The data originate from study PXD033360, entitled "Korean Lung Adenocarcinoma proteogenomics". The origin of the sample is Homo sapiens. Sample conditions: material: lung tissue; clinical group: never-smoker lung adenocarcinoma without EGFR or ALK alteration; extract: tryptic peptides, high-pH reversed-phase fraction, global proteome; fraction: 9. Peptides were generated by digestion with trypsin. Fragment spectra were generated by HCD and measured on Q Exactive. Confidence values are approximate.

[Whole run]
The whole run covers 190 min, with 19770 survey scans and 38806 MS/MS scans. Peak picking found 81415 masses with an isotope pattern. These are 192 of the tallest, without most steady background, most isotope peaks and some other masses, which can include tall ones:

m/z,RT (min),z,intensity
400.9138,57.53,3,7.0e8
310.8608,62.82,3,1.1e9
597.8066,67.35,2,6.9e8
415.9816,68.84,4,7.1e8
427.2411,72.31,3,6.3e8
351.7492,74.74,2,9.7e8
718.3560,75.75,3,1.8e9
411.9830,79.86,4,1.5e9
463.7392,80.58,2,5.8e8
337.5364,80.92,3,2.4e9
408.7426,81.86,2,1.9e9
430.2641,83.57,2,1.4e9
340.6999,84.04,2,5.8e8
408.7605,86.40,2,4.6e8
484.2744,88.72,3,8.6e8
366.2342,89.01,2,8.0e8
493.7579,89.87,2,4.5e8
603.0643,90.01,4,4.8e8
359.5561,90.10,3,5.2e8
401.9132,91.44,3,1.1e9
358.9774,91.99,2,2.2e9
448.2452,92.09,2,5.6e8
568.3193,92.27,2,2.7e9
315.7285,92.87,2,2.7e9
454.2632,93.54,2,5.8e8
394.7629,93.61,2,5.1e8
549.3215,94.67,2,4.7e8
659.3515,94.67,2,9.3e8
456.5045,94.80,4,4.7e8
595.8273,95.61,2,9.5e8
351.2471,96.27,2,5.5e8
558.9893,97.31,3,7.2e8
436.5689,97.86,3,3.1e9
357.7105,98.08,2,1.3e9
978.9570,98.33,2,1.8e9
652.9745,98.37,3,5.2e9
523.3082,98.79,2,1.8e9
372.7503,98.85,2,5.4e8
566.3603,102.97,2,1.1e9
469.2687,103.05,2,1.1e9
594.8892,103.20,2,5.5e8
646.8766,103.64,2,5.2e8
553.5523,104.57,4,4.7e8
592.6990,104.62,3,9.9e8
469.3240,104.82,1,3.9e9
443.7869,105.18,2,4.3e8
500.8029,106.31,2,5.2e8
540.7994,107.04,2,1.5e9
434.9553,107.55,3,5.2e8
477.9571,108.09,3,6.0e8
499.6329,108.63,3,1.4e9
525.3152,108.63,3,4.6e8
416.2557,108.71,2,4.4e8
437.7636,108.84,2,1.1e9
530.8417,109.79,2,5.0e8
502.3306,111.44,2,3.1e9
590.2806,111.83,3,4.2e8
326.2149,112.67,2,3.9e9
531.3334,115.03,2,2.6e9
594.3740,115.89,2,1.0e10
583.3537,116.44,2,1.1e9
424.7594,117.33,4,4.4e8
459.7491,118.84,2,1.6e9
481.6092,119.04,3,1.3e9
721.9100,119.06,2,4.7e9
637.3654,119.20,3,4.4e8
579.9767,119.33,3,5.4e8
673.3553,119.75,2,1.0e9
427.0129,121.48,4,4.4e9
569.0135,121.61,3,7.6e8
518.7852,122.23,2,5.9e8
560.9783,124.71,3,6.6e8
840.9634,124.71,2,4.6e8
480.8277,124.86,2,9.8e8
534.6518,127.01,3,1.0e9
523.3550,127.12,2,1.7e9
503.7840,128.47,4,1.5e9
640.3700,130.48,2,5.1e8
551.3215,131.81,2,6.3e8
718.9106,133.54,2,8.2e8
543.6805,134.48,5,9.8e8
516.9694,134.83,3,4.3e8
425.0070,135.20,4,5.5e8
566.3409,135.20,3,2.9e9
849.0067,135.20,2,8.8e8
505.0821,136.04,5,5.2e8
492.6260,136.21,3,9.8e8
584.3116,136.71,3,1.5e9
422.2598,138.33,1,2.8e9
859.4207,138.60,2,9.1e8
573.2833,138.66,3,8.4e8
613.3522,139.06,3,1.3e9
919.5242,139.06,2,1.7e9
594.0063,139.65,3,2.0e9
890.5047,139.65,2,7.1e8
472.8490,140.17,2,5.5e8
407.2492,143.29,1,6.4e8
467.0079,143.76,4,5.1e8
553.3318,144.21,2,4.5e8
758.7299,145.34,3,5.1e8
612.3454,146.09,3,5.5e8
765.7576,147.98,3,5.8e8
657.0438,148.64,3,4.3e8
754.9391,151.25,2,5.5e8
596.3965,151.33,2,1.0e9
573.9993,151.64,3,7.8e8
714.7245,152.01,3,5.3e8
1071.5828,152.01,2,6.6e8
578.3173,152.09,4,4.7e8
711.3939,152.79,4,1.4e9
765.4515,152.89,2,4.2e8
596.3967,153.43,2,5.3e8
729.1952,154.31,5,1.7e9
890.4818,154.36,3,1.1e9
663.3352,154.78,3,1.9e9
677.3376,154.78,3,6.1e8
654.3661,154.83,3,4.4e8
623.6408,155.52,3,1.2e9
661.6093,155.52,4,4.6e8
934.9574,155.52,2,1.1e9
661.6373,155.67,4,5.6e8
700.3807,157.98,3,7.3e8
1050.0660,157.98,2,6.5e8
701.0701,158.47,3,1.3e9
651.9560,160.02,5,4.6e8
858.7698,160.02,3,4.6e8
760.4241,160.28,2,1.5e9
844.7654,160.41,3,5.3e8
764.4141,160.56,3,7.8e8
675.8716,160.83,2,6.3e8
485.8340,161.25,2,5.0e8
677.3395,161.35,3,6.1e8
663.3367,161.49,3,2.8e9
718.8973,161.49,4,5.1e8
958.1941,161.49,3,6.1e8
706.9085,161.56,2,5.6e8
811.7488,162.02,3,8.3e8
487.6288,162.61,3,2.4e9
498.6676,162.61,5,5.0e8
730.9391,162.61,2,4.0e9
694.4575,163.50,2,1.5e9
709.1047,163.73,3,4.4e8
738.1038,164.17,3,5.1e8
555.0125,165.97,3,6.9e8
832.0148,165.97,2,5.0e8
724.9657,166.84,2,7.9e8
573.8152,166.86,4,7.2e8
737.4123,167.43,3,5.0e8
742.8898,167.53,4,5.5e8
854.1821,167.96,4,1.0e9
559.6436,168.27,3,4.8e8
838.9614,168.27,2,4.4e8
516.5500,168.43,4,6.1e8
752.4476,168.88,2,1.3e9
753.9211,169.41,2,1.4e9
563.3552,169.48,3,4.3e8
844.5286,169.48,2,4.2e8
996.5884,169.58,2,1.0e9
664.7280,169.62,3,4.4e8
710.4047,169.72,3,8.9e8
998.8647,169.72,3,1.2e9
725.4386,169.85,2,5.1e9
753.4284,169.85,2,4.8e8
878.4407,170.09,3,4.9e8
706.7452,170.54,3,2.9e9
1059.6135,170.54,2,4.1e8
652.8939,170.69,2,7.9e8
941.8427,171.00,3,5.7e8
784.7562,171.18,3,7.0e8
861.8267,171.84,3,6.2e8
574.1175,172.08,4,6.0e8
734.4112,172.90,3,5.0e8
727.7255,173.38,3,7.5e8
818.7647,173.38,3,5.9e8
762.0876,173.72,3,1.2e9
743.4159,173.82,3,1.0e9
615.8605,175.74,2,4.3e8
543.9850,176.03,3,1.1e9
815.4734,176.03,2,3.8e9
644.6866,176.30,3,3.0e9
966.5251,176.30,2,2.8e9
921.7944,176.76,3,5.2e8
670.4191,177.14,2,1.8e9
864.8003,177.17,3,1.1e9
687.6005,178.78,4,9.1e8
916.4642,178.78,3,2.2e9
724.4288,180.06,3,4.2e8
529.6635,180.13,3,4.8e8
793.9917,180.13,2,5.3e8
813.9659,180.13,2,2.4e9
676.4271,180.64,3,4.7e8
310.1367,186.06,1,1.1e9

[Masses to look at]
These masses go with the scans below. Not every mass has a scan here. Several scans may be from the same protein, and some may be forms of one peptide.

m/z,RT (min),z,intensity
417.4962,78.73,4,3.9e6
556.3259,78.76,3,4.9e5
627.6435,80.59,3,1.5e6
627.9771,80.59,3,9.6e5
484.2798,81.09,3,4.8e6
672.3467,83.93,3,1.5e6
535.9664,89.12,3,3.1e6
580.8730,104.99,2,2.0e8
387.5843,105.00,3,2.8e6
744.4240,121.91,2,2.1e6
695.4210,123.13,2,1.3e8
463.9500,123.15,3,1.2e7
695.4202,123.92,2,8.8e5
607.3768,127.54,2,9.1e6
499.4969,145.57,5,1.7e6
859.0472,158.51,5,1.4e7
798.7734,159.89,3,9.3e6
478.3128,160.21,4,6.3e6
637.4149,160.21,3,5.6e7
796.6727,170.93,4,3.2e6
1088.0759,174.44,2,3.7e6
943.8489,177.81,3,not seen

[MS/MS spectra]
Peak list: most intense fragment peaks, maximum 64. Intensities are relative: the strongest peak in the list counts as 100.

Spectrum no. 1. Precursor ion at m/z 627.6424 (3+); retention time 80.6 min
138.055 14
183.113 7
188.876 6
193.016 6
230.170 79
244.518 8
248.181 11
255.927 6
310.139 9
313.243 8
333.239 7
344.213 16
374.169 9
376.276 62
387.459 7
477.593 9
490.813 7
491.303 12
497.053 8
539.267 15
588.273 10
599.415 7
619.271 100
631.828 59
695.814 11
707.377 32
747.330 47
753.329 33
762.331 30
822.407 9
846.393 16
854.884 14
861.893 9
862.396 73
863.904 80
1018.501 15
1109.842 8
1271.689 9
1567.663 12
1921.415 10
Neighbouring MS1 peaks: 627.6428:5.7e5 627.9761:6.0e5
Proposed peptide: (tmt)-NC(cam)DQVGRDSEDK(tmt) (prob. 99%)
Source protein: Peregrin (BRPF1, P55201)
Fragment ions: intact tag at 230.170, b1 at 344.213, y1 at 376.276, y2 at 491.303, b3 at 619.271, y9 2+ at 631.828, b10 2+ at 695.814, y4 at 707.377, b4 at 747.330, b11 2+ at 753.329, y5 at 822.407, b5 at 846.393, y7-NH3 at 1018.501

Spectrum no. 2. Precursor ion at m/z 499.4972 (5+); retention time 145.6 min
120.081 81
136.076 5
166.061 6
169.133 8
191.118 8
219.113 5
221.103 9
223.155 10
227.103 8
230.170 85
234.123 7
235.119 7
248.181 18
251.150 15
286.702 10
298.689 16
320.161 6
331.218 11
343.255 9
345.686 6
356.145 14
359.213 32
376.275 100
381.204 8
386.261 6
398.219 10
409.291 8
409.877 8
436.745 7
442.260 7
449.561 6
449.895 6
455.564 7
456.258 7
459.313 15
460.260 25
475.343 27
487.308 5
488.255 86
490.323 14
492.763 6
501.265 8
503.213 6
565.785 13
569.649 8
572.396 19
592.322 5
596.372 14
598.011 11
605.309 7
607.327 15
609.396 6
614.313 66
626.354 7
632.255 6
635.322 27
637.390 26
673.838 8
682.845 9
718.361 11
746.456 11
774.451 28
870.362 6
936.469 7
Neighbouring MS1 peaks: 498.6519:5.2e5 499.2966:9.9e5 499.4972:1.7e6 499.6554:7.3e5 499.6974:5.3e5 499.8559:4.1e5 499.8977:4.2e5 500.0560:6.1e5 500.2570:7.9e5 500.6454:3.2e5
Proposed peptide: (tmt)-IFFHHLDNLRPSLTPVK(tmt) picked at isotope +1 (prob. 99%)
Source protein: WD repeat and FYVE domain-containing protein 3 (WDFY3, Q8IZQ1)
Fragment ions: imm F at 120.081, intact tag at 230.170, y3 2+ at 286.702, b1 at 343.255, y1 at 376.275, b5 2+ at 456.258, y2 at 475.343, b2 at 490.323, b12 3+ at 569.649, y3 at 572.396, a3 at 609.396, b3 at 637.390, a4 at 746.456, b4 at 774.451

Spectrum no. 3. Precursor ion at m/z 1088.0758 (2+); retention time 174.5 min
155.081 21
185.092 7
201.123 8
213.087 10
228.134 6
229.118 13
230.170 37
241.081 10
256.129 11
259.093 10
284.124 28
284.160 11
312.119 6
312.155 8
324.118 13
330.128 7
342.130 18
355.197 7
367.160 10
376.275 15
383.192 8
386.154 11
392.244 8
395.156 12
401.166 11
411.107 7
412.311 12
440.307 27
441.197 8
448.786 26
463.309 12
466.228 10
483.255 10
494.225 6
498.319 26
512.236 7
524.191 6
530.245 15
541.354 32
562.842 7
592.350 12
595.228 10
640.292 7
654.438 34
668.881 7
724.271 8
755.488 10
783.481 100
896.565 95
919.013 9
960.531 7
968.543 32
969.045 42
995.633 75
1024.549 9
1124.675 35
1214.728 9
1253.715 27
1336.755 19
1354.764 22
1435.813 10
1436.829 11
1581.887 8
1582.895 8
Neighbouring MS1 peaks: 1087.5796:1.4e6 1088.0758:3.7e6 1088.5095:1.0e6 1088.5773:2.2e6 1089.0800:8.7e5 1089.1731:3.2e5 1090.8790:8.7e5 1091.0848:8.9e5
Proposed peptide: (tmt)-PLTLELVEETVQAM(ox)EVE (prob. 90%)
Source protein: Proteasome subunit beta type-10 (PSMB10, P40306)
Fragment ions: internal TV at 201.123, internal VQ at 228.134, y2-H2O at 229.118, intact tag at 230.170, internal EE-H2O at 241.081, internal EE at 259.093, a2 at 412.311, b2 at 440.307, y5-CH4SO at 530.245, b3 at 541.354, b4 at 654.438, a5 at 755.488, b5 at 783.481, b6 at 896.565, b7 at 995.633, b8 at 1124.675, b9 at 1253.715, b10-H2O at 1336.755, b10 at 1354.764, b11-H2O at 1435.813, b12 at 1581.887, b12 iso1 at 1582.895

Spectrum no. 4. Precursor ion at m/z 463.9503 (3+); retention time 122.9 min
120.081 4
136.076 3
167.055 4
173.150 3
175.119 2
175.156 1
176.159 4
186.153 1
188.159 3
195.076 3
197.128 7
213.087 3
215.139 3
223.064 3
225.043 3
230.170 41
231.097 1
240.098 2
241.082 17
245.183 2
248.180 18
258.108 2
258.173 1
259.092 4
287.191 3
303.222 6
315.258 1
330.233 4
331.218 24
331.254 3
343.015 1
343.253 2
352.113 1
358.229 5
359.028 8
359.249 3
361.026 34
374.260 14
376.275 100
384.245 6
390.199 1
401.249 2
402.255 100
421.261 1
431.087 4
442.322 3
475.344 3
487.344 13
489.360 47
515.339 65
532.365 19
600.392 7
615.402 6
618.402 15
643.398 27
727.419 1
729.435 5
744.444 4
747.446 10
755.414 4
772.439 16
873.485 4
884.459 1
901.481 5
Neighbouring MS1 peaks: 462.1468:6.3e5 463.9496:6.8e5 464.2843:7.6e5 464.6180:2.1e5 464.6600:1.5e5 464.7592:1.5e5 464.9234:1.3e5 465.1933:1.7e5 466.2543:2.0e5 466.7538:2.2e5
Proposed peptide: (tmt)-TALQEEIK(tmt) (prob. 99%)
Source protein: Ras GTPase-activating-like protein IQGAP1 (IQGAP1, P46940) (or a close relative)
Fragment ions: intact tag at 230.170, internal EE-CO at 231.097, internal QE-H2O at 240.098, internal EE-H2O at 241.082, y2 2+ at 245.183, internal QE at 258.108, internal EE at 259.092, a1 at 303.222, b1 at 331.218, y1-NH3 at 359.249, a2 at 374.260, y1 at 376.275, b2-H2O at 384.245, b2 at 402.255, a3 at 487.344, y2 at 489.360, b3 at 515.339, y3-H2O at 600.392, a4 at 615.402, y3 at 618.402, b4 at 643.398, y4-H2O at 729.435, a5 at 744.444, y4 at 747.446, b5-NH3 at 755.414, b5 at 772.439, a6 at 873.485, b6-NH3 at 884.459, b6 at 901.481

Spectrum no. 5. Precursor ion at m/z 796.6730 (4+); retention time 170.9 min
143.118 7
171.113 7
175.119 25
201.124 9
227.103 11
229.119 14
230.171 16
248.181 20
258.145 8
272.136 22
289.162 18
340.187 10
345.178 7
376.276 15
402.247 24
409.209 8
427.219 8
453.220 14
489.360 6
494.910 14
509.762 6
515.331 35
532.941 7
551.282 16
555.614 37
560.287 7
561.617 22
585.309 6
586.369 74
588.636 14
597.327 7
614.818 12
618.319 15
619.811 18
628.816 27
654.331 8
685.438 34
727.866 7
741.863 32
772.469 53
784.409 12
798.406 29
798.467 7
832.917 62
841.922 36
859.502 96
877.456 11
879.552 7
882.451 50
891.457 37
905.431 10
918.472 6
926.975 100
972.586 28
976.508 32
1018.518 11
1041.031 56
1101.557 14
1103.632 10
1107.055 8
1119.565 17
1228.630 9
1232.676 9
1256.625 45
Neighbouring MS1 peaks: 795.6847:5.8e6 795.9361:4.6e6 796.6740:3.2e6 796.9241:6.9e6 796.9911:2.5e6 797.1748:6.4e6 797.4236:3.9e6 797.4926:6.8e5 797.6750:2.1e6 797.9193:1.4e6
Proposed peptide: (tmt)-Q(-nh3)SPEHNLTHPELSVAVEMLSSVALINR (prob. 45%); or (tmt)-QSPEHN(-nh3)LTHPELSVAVEMLSSVALINR (prob. 25%)
The peaks do not settle the modification site.
Source protein: Ras GTPase-activating-like protein IQGAP1 (IQGAP1, P46940), if the peptide is right
Fragment ions, assuming the first: internal VA-CO at 143.118, internal VA at 171.113, y1 at 175.119, internal LS at 201.124, internal PE at 227.103, internal VE at 229.119, intact tag at 230.171, internal SVA at 258.145, y2-NH3 at 272.136, y2 at 289.162, internal PEL at 340.187, internal SSVA at 345.178, y3 at 402.247, internal PELS at 427.219, b6 2+ at 453.220, b11 3+ at 494.910, b7 2+ at 509.762, y4 at 515.331, b8-H2O 2+ at 551.282, b8 2+ at 560.287, b13 3+ at 561.617, y5 at 586.369, internal PELSVA at 597.327, b15 3+ at 618.319, b9-H2O 2+ at 619.811, b9 2+ at 628.816, b4 at 654.331, y6 at 685.438, b11 2+ at 741.863, y7 at 772.469, b12 2+ at 798.406, b13-H2O 2+ at 832.917, b13 2+ at 841.922, y8 at 859.502, b14-H2O 2+ at 882.451, b14 2+ at 891.457, b6 at 905.431, b15 2+ at 926.975, y9 at 972.586, b16 2+ at 976.508, b7 at 1018.518, b17 2+ at 1041.031, b8-H2O at 1101.557, y10 at 1103.632, b8 at 1119.565, a9 at 1228.630, y11 at 1232.676, b9 at 1256.625

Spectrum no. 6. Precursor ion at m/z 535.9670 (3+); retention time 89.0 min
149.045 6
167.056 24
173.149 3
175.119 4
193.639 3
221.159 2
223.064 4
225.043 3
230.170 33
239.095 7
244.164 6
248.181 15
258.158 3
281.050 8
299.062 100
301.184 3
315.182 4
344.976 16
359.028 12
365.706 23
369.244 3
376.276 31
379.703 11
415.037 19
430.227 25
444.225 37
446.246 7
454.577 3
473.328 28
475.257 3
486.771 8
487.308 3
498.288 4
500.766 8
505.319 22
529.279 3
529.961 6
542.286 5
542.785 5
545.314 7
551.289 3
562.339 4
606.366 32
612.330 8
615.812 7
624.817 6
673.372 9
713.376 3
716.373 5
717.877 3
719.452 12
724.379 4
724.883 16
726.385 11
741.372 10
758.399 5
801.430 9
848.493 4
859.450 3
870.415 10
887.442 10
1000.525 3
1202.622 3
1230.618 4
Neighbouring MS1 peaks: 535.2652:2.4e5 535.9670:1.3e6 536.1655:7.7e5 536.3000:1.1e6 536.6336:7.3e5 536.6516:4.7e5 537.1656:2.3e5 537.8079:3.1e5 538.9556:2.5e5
Proposed peptide: (tmt)-RENEELTEK(tmt) (prob. 99%)
Source protein: Rho-associated protein kinase 1 (ROCK1, Q13464)
Fragment ions: b1 2+ at 193.639, intact tag at 230.170, b2 2+ at 258.158, b3 2+ at 315.182, y1 at 376.276, b4 2+ at 379.703, b5 2+ at 444.225, y2-H2O at 487.308, b2-NH3 at 498.288, b6 2+ at 500.766, y2 at 505.319, precursor-H2O 3+ at 529.961, b7-H2O 2+ at 542.286, b7-H2O 2+ iso1 at 542.785, b7 2+ at 551.289, y3 at 606.366, b3-NH3 at 612.330, b8 2+ at 615.812, y4 at 719.452, b4-NH3 at 741.372, b4 at 758.399, y5 at 848.493, a5 at 859.450, b5-NH3 at 870.415, b5 at 887.442, b6 at 1000.525, a8 at 1202.622, b8 at 1230.618

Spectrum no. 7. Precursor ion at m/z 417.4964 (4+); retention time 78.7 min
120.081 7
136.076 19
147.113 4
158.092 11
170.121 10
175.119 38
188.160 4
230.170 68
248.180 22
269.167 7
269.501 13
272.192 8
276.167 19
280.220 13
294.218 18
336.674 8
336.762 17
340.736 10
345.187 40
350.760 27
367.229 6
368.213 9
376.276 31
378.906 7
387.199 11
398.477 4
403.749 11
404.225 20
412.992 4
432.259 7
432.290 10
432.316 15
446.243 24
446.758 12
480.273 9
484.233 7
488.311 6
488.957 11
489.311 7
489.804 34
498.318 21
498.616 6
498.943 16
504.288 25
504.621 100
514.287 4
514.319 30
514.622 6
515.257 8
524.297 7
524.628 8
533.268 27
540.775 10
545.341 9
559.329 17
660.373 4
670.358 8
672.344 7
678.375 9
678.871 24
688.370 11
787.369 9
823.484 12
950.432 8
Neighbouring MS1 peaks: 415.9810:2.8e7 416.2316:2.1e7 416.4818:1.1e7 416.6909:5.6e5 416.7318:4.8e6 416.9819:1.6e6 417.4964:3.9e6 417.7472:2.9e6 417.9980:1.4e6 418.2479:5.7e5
Proposed peptide: (tmt)-K(tmt)IYDREQTR (prob. 99%)
Source protein: Ras GTPase-activating-like protein IQGAP1 (IQGAP1, P46940)
Fragment ions: imm Y at 136.076, y1-NH3 at 158.092, y1 at 175.119, intact tag at 230.170, y2 at 276.167, b1 2+ at 294.218, y5-NH3 2+ at 336.674, y5 2+ at 345.187, b2 2+ at 350.760, b5 3+ at 378.906, y3-NH3 at 387.199, y3 at 404.225, precursor-H2O 4+ at 412.992, b3 2+ at 432.290, y7 2+ at 484.233, b4 2+ at 489.804, y4-H2O at 515.257, y4 at 533.268, y8 2+ at 540.775, y5-NH3 at 672.344, y6-NH3 at 787.369, y7-NH3 at 950.432

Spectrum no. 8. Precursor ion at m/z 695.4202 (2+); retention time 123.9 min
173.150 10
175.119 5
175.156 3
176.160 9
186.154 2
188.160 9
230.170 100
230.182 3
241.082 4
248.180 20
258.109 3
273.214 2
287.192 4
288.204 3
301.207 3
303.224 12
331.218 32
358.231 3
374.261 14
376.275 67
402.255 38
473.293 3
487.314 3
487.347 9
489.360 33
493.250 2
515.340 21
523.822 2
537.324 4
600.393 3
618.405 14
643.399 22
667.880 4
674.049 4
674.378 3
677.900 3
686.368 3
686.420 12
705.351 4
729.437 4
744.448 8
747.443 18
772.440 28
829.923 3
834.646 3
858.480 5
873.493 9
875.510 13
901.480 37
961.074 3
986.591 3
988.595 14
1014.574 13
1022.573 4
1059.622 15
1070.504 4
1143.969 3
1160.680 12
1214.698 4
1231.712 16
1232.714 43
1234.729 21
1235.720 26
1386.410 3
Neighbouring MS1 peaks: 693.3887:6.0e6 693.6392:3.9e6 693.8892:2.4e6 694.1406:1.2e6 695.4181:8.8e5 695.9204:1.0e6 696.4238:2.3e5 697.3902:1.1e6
Same neutral mass as scan 4, at another charge. The peaks in common include that scan's b3, b4, b5, b6, y1, y2, y3 and y4.
Proposed peptide: (tmt)-TALQEEIK(tmt) (prob. 99%)
Source protein: Ras GTPase-activating-like protein IQGAP1 (IQGAP1, P46940) (or a close relative)
Fragment ions: intact tag at 230.170, internal QE at 258.109, a1 at 303.224, b1 at 331.218, a2 at 374.261, y1 at 376.275, b2 at 402.255, a3 at 487.347, y2 at 489.360, b3 at 515.340, y3-H2O at 600.393, y3 at 618.405, b4 at 643.399, precursor-H2O 2+ at 686.420, y4-H2O at 729.437, a5 at 744.448, y4 at 747.443, b5 at 772.440, y5-NH3 at 858.480, a6 at 873.493, y5 at 875.510, b6 at 901.480, y6 at 988.595, b7 at 1014.574, y7 at 1059.622

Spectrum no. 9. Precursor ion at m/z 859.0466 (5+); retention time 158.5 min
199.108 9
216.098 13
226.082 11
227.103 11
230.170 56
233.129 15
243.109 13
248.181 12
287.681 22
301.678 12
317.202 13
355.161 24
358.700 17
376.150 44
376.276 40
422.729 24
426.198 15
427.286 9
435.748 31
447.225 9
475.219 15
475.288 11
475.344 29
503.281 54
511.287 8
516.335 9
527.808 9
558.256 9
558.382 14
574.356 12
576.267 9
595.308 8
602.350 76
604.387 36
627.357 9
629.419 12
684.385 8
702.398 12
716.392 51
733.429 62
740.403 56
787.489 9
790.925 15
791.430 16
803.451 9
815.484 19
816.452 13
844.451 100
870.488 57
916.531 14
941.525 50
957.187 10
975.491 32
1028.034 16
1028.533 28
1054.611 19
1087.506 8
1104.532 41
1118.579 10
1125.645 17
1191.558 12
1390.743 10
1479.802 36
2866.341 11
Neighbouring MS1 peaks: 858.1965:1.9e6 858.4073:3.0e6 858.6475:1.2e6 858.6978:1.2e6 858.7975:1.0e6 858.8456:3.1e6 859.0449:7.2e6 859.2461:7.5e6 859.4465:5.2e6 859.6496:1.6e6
Proposed peptide: (tmt)-SWVNQMESQTGEASK(tmt)LPYDVTPEQALAHEEVK(tmt) picked at isotope +2 (prob. 95%)
Source protein: Ras GTPase-activating-like protein IQGAP1 (IQGAP1, P46940)
Fragment ions: internal TP at 199.108, internal SQ at 216.098, internal PE at 227.103, intact tag at 230.170, internal NQ at 243.109, b1 at 317.202, internal PEQ at 355.161, internal PYD at 376.150, y1 at 376.276, internal PEQA at 426.198, y5 2+ at 435.748, internal PYDV at 475.219, a2 at 475.288, y2 at 475.344, b2 at 503.281, internal ASK(tmt) at 516.335, y7 2+ at 527.808, internal SK(tmt)L at 558.382, a3 at 574.356, internal PYDVT at 576.267, b3 at 602.350, y3 at 604.387, y9 2+ at 627.357, internal ASK(tmt)L at 629.419, b4 at 716.392, y4 at 733.429, y11 2+ at 740.403, y12 2+ at 790.925, y12 2+ iso1 at 791.430, a5 at 816.452, b5 at 844.451, y5 at 870.488, y6 at 941.525, y22 3+ at 957.187, b6 at 975.491, y16 2+ at 1028.034, y16 2+ iso1 at 1028.533, y7 at 1054.611, b7-NH3 at 1087.506, b7 at 1104.532, y8 at 1125.645, b8 at 1191.558, y11 at 1479.802

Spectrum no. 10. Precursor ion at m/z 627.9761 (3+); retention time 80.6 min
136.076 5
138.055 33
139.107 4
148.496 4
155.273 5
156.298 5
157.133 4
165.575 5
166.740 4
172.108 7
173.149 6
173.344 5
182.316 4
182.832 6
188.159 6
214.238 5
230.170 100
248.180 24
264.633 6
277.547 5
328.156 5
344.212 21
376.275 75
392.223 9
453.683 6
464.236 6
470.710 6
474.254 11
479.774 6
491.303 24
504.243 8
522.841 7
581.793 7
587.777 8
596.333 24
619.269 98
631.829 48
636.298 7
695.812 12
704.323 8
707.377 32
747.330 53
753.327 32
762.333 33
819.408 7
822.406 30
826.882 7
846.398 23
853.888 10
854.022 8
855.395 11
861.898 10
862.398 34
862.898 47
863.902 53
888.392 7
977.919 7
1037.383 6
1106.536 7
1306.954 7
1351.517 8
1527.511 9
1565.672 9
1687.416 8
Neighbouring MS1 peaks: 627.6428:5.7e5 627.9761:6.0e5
Proposed peptide: (tmt)-NC(cam)DQVGRDSEDK(tmt) picked at isotope +1 (prob. 99%)
Source protein: Peregrin (BRPF1, P55201)
Fragment ions: intact tag at 230.170, b1 at 344.212, y1 at 376.275, y2 at 491.303, b2 at 504.243, b8 2+ at 587.777, b3 at 619.269, y9 2+ at 631.829, b10 2+ at 695.812, y4 at 707.377, b4 at 747.330, b11 2+ at 753.327, y5 at 822.406, b5 at 846.398

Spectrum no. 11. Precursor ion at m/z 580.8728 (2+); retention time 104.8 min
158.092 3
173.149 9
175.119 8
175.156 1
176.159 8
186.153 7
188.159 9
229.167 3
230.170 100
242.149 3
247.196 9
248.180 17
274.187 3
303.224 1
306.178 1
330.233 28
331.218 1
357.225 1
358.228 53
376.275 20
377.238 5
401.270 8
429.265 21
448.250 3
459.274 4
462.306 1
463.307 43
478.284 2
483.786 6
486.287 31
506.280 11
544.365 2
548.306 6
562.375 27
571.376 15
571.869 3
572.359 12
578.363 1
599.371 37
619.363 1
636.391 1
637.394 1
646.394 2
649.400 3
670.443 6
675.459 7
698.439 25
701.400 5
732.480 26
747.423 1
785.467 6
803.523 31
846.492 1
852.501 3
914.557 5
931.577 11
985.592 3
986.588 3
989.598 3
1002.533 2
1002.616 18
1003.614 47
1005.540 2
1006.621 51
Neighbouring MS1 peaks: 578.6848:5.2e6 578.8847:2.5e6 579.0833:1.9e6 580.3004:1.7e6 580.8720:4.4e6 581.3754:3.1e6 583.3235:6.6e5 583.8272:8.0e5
Proposed peptide: (tmt)-QAGLVSK(tmt) (prob. 99%)
Source protein: Enoyl-CoA hydratase, mitochondrial (ECHS1, P30084)
Fragment ions: intact tag at 230.170, internal AGL at 242.149, a1 at 330.233, b1 at 358.228, y1 at 376.275, a2 at 401.270, b2 at 429.265, y2 at 463.307, b3 at 486.287, y3-H2O at 544.365, y3 at 562.375, a4 at 571.376, precursor-H2O 2+ at 571.869, precursor-NH3 2+ at 572.359, b4 at 599.371, a5 at 670.443, y4 at 675.459, b5 at 698.439, y5 at 732.480, b6 at 785.467, y6 at 803.523

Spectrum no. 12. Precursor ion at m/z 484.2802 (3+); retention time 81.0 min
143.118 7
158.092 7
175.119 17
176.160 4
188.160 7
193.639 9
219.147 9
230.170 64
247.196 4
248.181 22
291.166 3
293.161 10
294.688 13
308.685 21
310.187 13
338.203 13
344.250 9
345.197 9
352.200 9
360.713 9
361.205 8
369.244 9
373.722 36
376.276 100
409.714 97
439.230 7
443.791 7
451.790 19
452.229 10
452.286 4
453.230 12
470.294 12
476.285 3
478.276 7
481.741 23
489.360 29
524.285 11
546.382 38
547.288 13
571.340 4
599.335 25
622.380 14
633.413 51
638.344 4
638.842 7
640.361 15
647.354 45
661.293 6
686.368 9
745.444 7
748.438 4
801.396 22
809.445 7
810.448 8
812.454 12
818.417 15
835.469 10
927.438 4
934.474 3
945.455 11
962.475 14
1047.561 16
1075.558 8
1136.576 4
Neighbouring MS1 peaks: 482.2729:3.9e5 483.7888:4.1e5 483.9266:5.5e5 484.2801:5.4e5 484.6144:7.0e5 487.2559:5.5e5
Proposed peptide: (tmt)-RTESDSGLK(tmt) (prob. 99%)
Source protein: A-kinase anchor protein 13 (AKAP13, Q12802)
Fragment ions: b1 2+ at 193.639, intact tag at 230.170, b3 2+ at 308.685, b4 2+ at 352.200, y1 at 376.276, b5 2+ at 409.714, b6 2+ at 453.230, b2-NH3 at 470.294, precursor-H2O 3+ at 478.276, b7 2+ at 481.741, y2 at 489.360, y8-H2O 2+ at 524.285, y3 at 546.382, b3-NH3 at 599.335, y4 at 633.413, b4-NH3 at 686.368, y5 at 748.438, b5-NH3 at 801.396, b5 at 818.417, y6 at 835.469, a7 at 934.474, b7-NH3 at 945.455, b7 at 962.475, y8-H2O at 1047.561, b8 at 1075.558

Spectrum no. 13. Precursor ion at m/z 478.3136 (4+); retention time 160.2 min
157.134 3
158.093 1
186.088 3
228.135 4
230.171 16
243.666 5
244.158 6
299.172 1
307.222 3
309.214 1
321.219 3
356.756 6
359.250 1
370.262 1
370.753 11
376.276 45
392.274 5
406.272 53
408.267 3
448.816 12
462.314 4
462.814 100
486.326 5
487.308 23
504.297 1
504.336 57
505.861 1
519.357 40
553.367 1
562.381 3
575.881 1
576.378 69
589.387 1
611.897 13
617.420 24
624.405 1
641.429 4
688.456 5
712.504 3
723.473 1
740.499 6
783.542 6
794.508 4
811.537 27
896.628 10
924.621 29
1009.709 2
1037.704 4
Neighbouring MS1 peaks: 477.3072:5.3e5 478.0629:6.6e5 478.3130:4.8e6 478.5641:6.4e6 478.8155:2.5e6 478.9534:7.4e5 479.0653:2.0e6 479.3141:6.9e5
Proposed peptide: (tmt)-RLAAVALINAAIQK(tmt) (prob. 99%)
Source protein: Ras GTPase-activating-like protein IQGAP1 (IQGAP1, P46940)
Fragment ions: internal NA-CO at 158.093, internal NA at 186.088, internal IN at 228.135, intact tag at 230.171, y2-NH3 2+ at 244.158, internal INA at 299.172, y3 2+ at 309.214, b4 2+ at 321.219, y1-NH3 at 359.250, b5 2+ at 370.753, y1 at 376.276, b6 2+ at 406.272, b7 2+ at 462.814, y2-H2O at 486.326, y2-NH3 at 487.308, y2 at 504.336, b8 2+ at 519.357, b3-NH3 at 553.367, b9 2+ at 576.378, b10 2+ at 611.897, y3 at 617.420, b4-NH3 at 624.405, b4 at 641.429, y4 at 688.456, a5 at 712.504, b5-NH3 at 723.473, b5 at 740.499, a6 at 783.542, b6-NH3 at 794.508, b6 at 811.537, a7 at 896.628, b7 at 924.621, a8 at 1009.709, b8 at 1037.704

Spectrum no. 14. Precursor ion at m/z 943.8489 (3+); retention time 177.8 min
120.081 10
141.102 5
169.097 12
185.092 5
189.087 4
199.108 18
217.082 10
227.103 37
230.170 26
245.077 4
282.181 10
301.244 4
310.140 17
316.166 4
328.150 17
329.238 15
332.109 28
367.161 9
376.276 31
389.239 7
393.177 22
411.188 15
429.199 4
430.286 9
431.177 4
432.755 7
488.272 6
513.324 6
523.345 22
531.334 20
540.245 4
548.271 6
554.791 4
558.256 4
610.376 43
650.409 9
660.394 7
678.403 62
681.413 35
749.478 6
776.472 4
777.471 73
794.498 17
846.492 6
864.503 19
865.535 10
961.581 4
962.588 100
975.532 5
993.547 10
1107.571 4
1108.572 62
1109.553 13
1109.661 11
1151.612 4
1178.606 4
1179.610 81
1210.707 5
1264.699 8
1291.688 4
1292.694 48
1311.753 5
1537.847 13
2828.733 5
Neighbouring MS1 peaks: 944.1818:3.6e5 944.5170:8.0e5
Proposed peptide: (tmt)-VTTFVSEDALPETTFPALASFK(tmt) (prob. 99%)
Source protein: Synergin gamma (SYNRG, Q9UMZ2)
Fragment ions: imm F at 120.081, internal PA-CO at 141.102, internal PA at 169.097, internal SE-CO at 189.087, internal PE-CO at 199.108, internal SE at 217.082, internal PE at 227.103, intact tag at 230.170, internal ED at 245.077, internal ALP at 282.181, a1 at 301.244, internal PET-H2O at 310.140, internal FPA at 316.166, internal PET at 328.150, b1 at 329.238, internal SED at 332.109, y1 at 376.276, y5-NH3 2+ at 389.239, internal EDAL at 429.199, b2 at 430.286, internal VSED at 431.177, b3-H2O at 513.324, y2 at 523.345, b3 at 531.334, y3 at 610.376, a4 at 650.409, b4-H2O at 660.394, b4 at 678.403, y4 at 681.413, a5 at 749.478, b5 at 777.471, y5 at 794.498, b6-H2O at 846.492, b6 at 864.503, y6 at 865.535, y7 at 962.588, b7-H2O at 975.532, b7 at 993.547, b8 at 1108.572, y8 at 1109.661, a9 at 1151.612, b9 at 1179.610, y9 at 1210.707, a10 at 1264.699, b10 at 1292.694, y10 at 1311.753, y12 at 1537.847

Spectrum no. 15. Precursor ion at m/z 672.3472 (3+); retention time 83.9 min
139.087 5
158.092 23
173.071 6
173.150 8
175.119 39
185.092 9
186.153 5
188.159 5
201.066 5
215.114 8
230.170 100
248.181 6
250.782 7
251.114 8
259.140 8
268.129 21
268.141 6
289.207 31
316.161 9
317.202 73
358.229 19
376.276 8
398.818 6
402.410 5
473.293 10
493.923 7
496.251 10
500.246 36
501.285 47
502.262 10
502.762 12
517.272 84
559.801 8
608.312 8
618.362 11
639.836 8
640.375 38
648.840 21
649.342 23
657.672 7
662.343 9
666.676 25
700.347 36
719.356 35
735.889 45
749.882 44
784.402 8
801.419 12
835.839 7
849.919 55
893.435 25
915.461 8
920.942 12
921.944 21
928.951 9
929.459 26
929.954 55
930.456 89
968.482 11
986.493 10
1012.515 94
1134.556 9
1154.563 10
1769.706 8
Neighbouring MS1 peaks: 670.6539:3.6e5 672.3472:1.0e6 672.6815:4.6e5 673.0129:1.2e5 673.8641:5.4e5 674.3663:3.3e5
Proposed peptide: (tmt)-SPSW(diox)QRPNQGVPSTGR (prob. 90%)
Source protein: PDZ and LIM domain protein 5 (PDLIM5, Q96HC4)
Fragment ions: y1-NH3 at 158.092, y1 at 175.119, internal PS at 185.092, y2-NH3 at 215.114, intact tag at 230.170, y5 2+ at 259.140, a1 at 289.207, y3-NH3 at 316.161, b1 at 317.202, a3 at 473.293, internal PNQGV at 496.251, y5-NH3 at 500.246, b3 at 501.285, b6 2+ at 502.262, b6 2+ iso1 at 502.762, y5 at 517.272, y12-H2O 2+ at 639.836, y12 2+ at 648.840, y12 2+ iso1 at 649.342, precursor-NH3 3+ at 666.676, b10 2+ at 700.347, b4 at 719.356, b11 2+ at 749.882, y8 at 801.419, y15 2+ at 849.919, y9 at 915.461, b6-NH3 at 986.493, y10 at 1012.515

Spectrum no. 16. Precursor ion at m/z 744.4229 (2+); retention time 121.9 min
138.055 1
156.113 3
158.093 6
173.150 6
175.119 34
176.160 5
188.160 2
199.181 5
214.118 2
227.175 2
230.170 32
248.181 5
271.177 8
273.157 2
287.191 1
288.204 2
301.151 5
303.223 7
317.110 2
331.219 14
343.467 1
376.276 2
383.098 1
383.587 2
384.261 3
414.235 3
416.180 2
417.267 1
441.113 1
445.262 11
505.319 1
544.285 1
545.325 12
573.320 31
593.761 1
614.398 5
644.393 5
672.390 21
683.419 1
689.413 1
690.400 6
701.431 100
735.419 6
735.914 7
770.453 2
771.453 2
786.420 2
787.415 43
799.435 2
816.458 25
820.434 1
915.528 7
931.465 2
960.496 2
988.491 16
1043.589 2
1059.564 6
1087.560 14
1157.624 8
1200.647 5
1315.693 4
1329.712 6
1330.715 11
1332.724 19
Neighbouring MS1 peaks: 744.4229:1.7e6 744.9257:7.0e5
Proposed peptide: (tmt)-TNQVN(deam)SGGVLLR (prob. 99%)
Source protein: Complement C1q subcomponent subunit C (C1QC, P02747)
Fragment ions: y1-NH3 at 158.093, y1 at 175.119, internal LL-CO at 199.181, internal GGV at 214.118, internal LL at 227.175, intact tag at 230.170, y2-NH3 at 271.177, y2 at 288.204, internal SGGV at 301.151, a1 at 303.223, internal N(deam)SGG at 317.110, b1 at 331.219, y3-NH3 at 384.261, a2 at 417.267, b2 at 445.262, a3 at 545.325, b3 at 573.320, y6 at 614.398, a4 at 644.393, b4 at 672.390, y7-H2O at 683.419, y7 at 701.431, precursor-H2O 2+ at 735.419, precursor-NH3 2+ at 735.914, b5 at 787.415, y8-NH3 at 799.435, y8 at 816.458, y9 at 915.528, b7 at 931.465, a8 at 960.496, b8 at 988.491, y10 at 1043.589, a9 at 1059.564, b9 at 1087.560, y11 at 1157.624, b10 at 1200.647

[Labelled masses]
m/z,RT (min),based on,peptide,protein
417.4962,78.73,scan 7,(tmt)-K(tmt)IYDREQTR,IQGAP1
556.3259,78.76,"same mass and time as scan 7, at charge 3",(tmt)-K(tmt)IYDREQTR,IQGAP1
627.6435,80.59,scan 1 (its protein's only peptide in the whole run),(tmt)-NC(cam)DQVGRDSEDK(tmt),BRPF1 (rests on one peptide)
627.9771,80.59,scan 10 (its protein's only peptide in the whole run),(tmt)-NC(cam)DQVGRDSEDK(tmt) picked at isotope +1,BRPF1 (rests on one peptide)
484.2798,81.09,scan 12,(tmt)-RTESDSGLK(tmt),AKAP13
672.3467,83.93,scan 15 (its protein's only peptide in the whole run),(tmt)-SPSW(diox)QRPNQGVPSTGR,PDLIM5 (rests on one peptide)
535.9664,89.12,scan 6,(tmt)-RENEELTEK(tmt),ROCK1
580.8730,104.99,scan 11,(tmt)-QAGLVSK(tmt),ECHS1
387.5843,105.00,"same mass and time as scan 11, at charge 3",(tmt)-QAGLVSK(tmt),ECHS1
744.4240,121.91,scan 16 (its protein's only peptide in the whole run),(tmt)-TNQVN(deam)SGGVLLR,C1QC (rests on one peptide)
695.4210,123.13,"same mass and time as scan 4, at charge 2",(tmt)-TALQEEIK(tmt),IQGAP1 (or a close relative)
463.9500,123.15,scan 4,(tmt)-TALQEEIK(tmt),IQGAP1 (or a close relative)
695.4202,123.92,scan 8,(tmt)-TALQEEIK(tmt),IQGAP1 (or a close relative)
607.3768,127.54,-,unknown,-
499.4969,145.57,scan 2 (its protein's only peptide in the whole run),(tmt)-IFFHHLDNLRPSLTPVK(tmt) picked at isotope +1,WDFY3 (rests on one peptide)
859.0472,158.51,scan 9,(tmt)-SWVNQMESQTGEASK(tmt)LPYDVTPEQALAHEEVK(tmt) picked at isotope +2,IQGAP1
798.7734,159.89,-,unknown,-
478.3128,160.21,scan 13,(tmt)-RLAAVALINAAIQK(tmt),IQGAP1
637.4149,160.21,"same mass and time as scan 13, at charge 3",(tmt)-RLAAVALINAAIQK(tmt),IQGAP1
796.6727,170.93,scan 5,(tmt)-Q(-nh3)SPEHNLTHPELSVAVEMLSSVALINR (only a guess),"IQGAP1, if the peptide is right"
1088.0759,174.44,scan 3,(tmt)-PLTLELVEETVQAM(ox)EVE,PSMB10
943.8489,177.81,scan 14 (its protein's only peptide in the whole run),(tmt)-VTTFVSEDALPETTFPALASFK(tmt),SYNRG (rests on one peptide)

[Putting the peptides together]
- Scans 4, 7, 8, 9 and 13: 4 peptides of Ras GTPase-activating-like protein IQGAP1 (IQGAP1, P46940). These scans cover residues 94-102, 388-401, 1028-1035 and 1097-1128 of its 1657 residues. 1 of the peptides could also come from a close relative. Scan 5 may belong here too.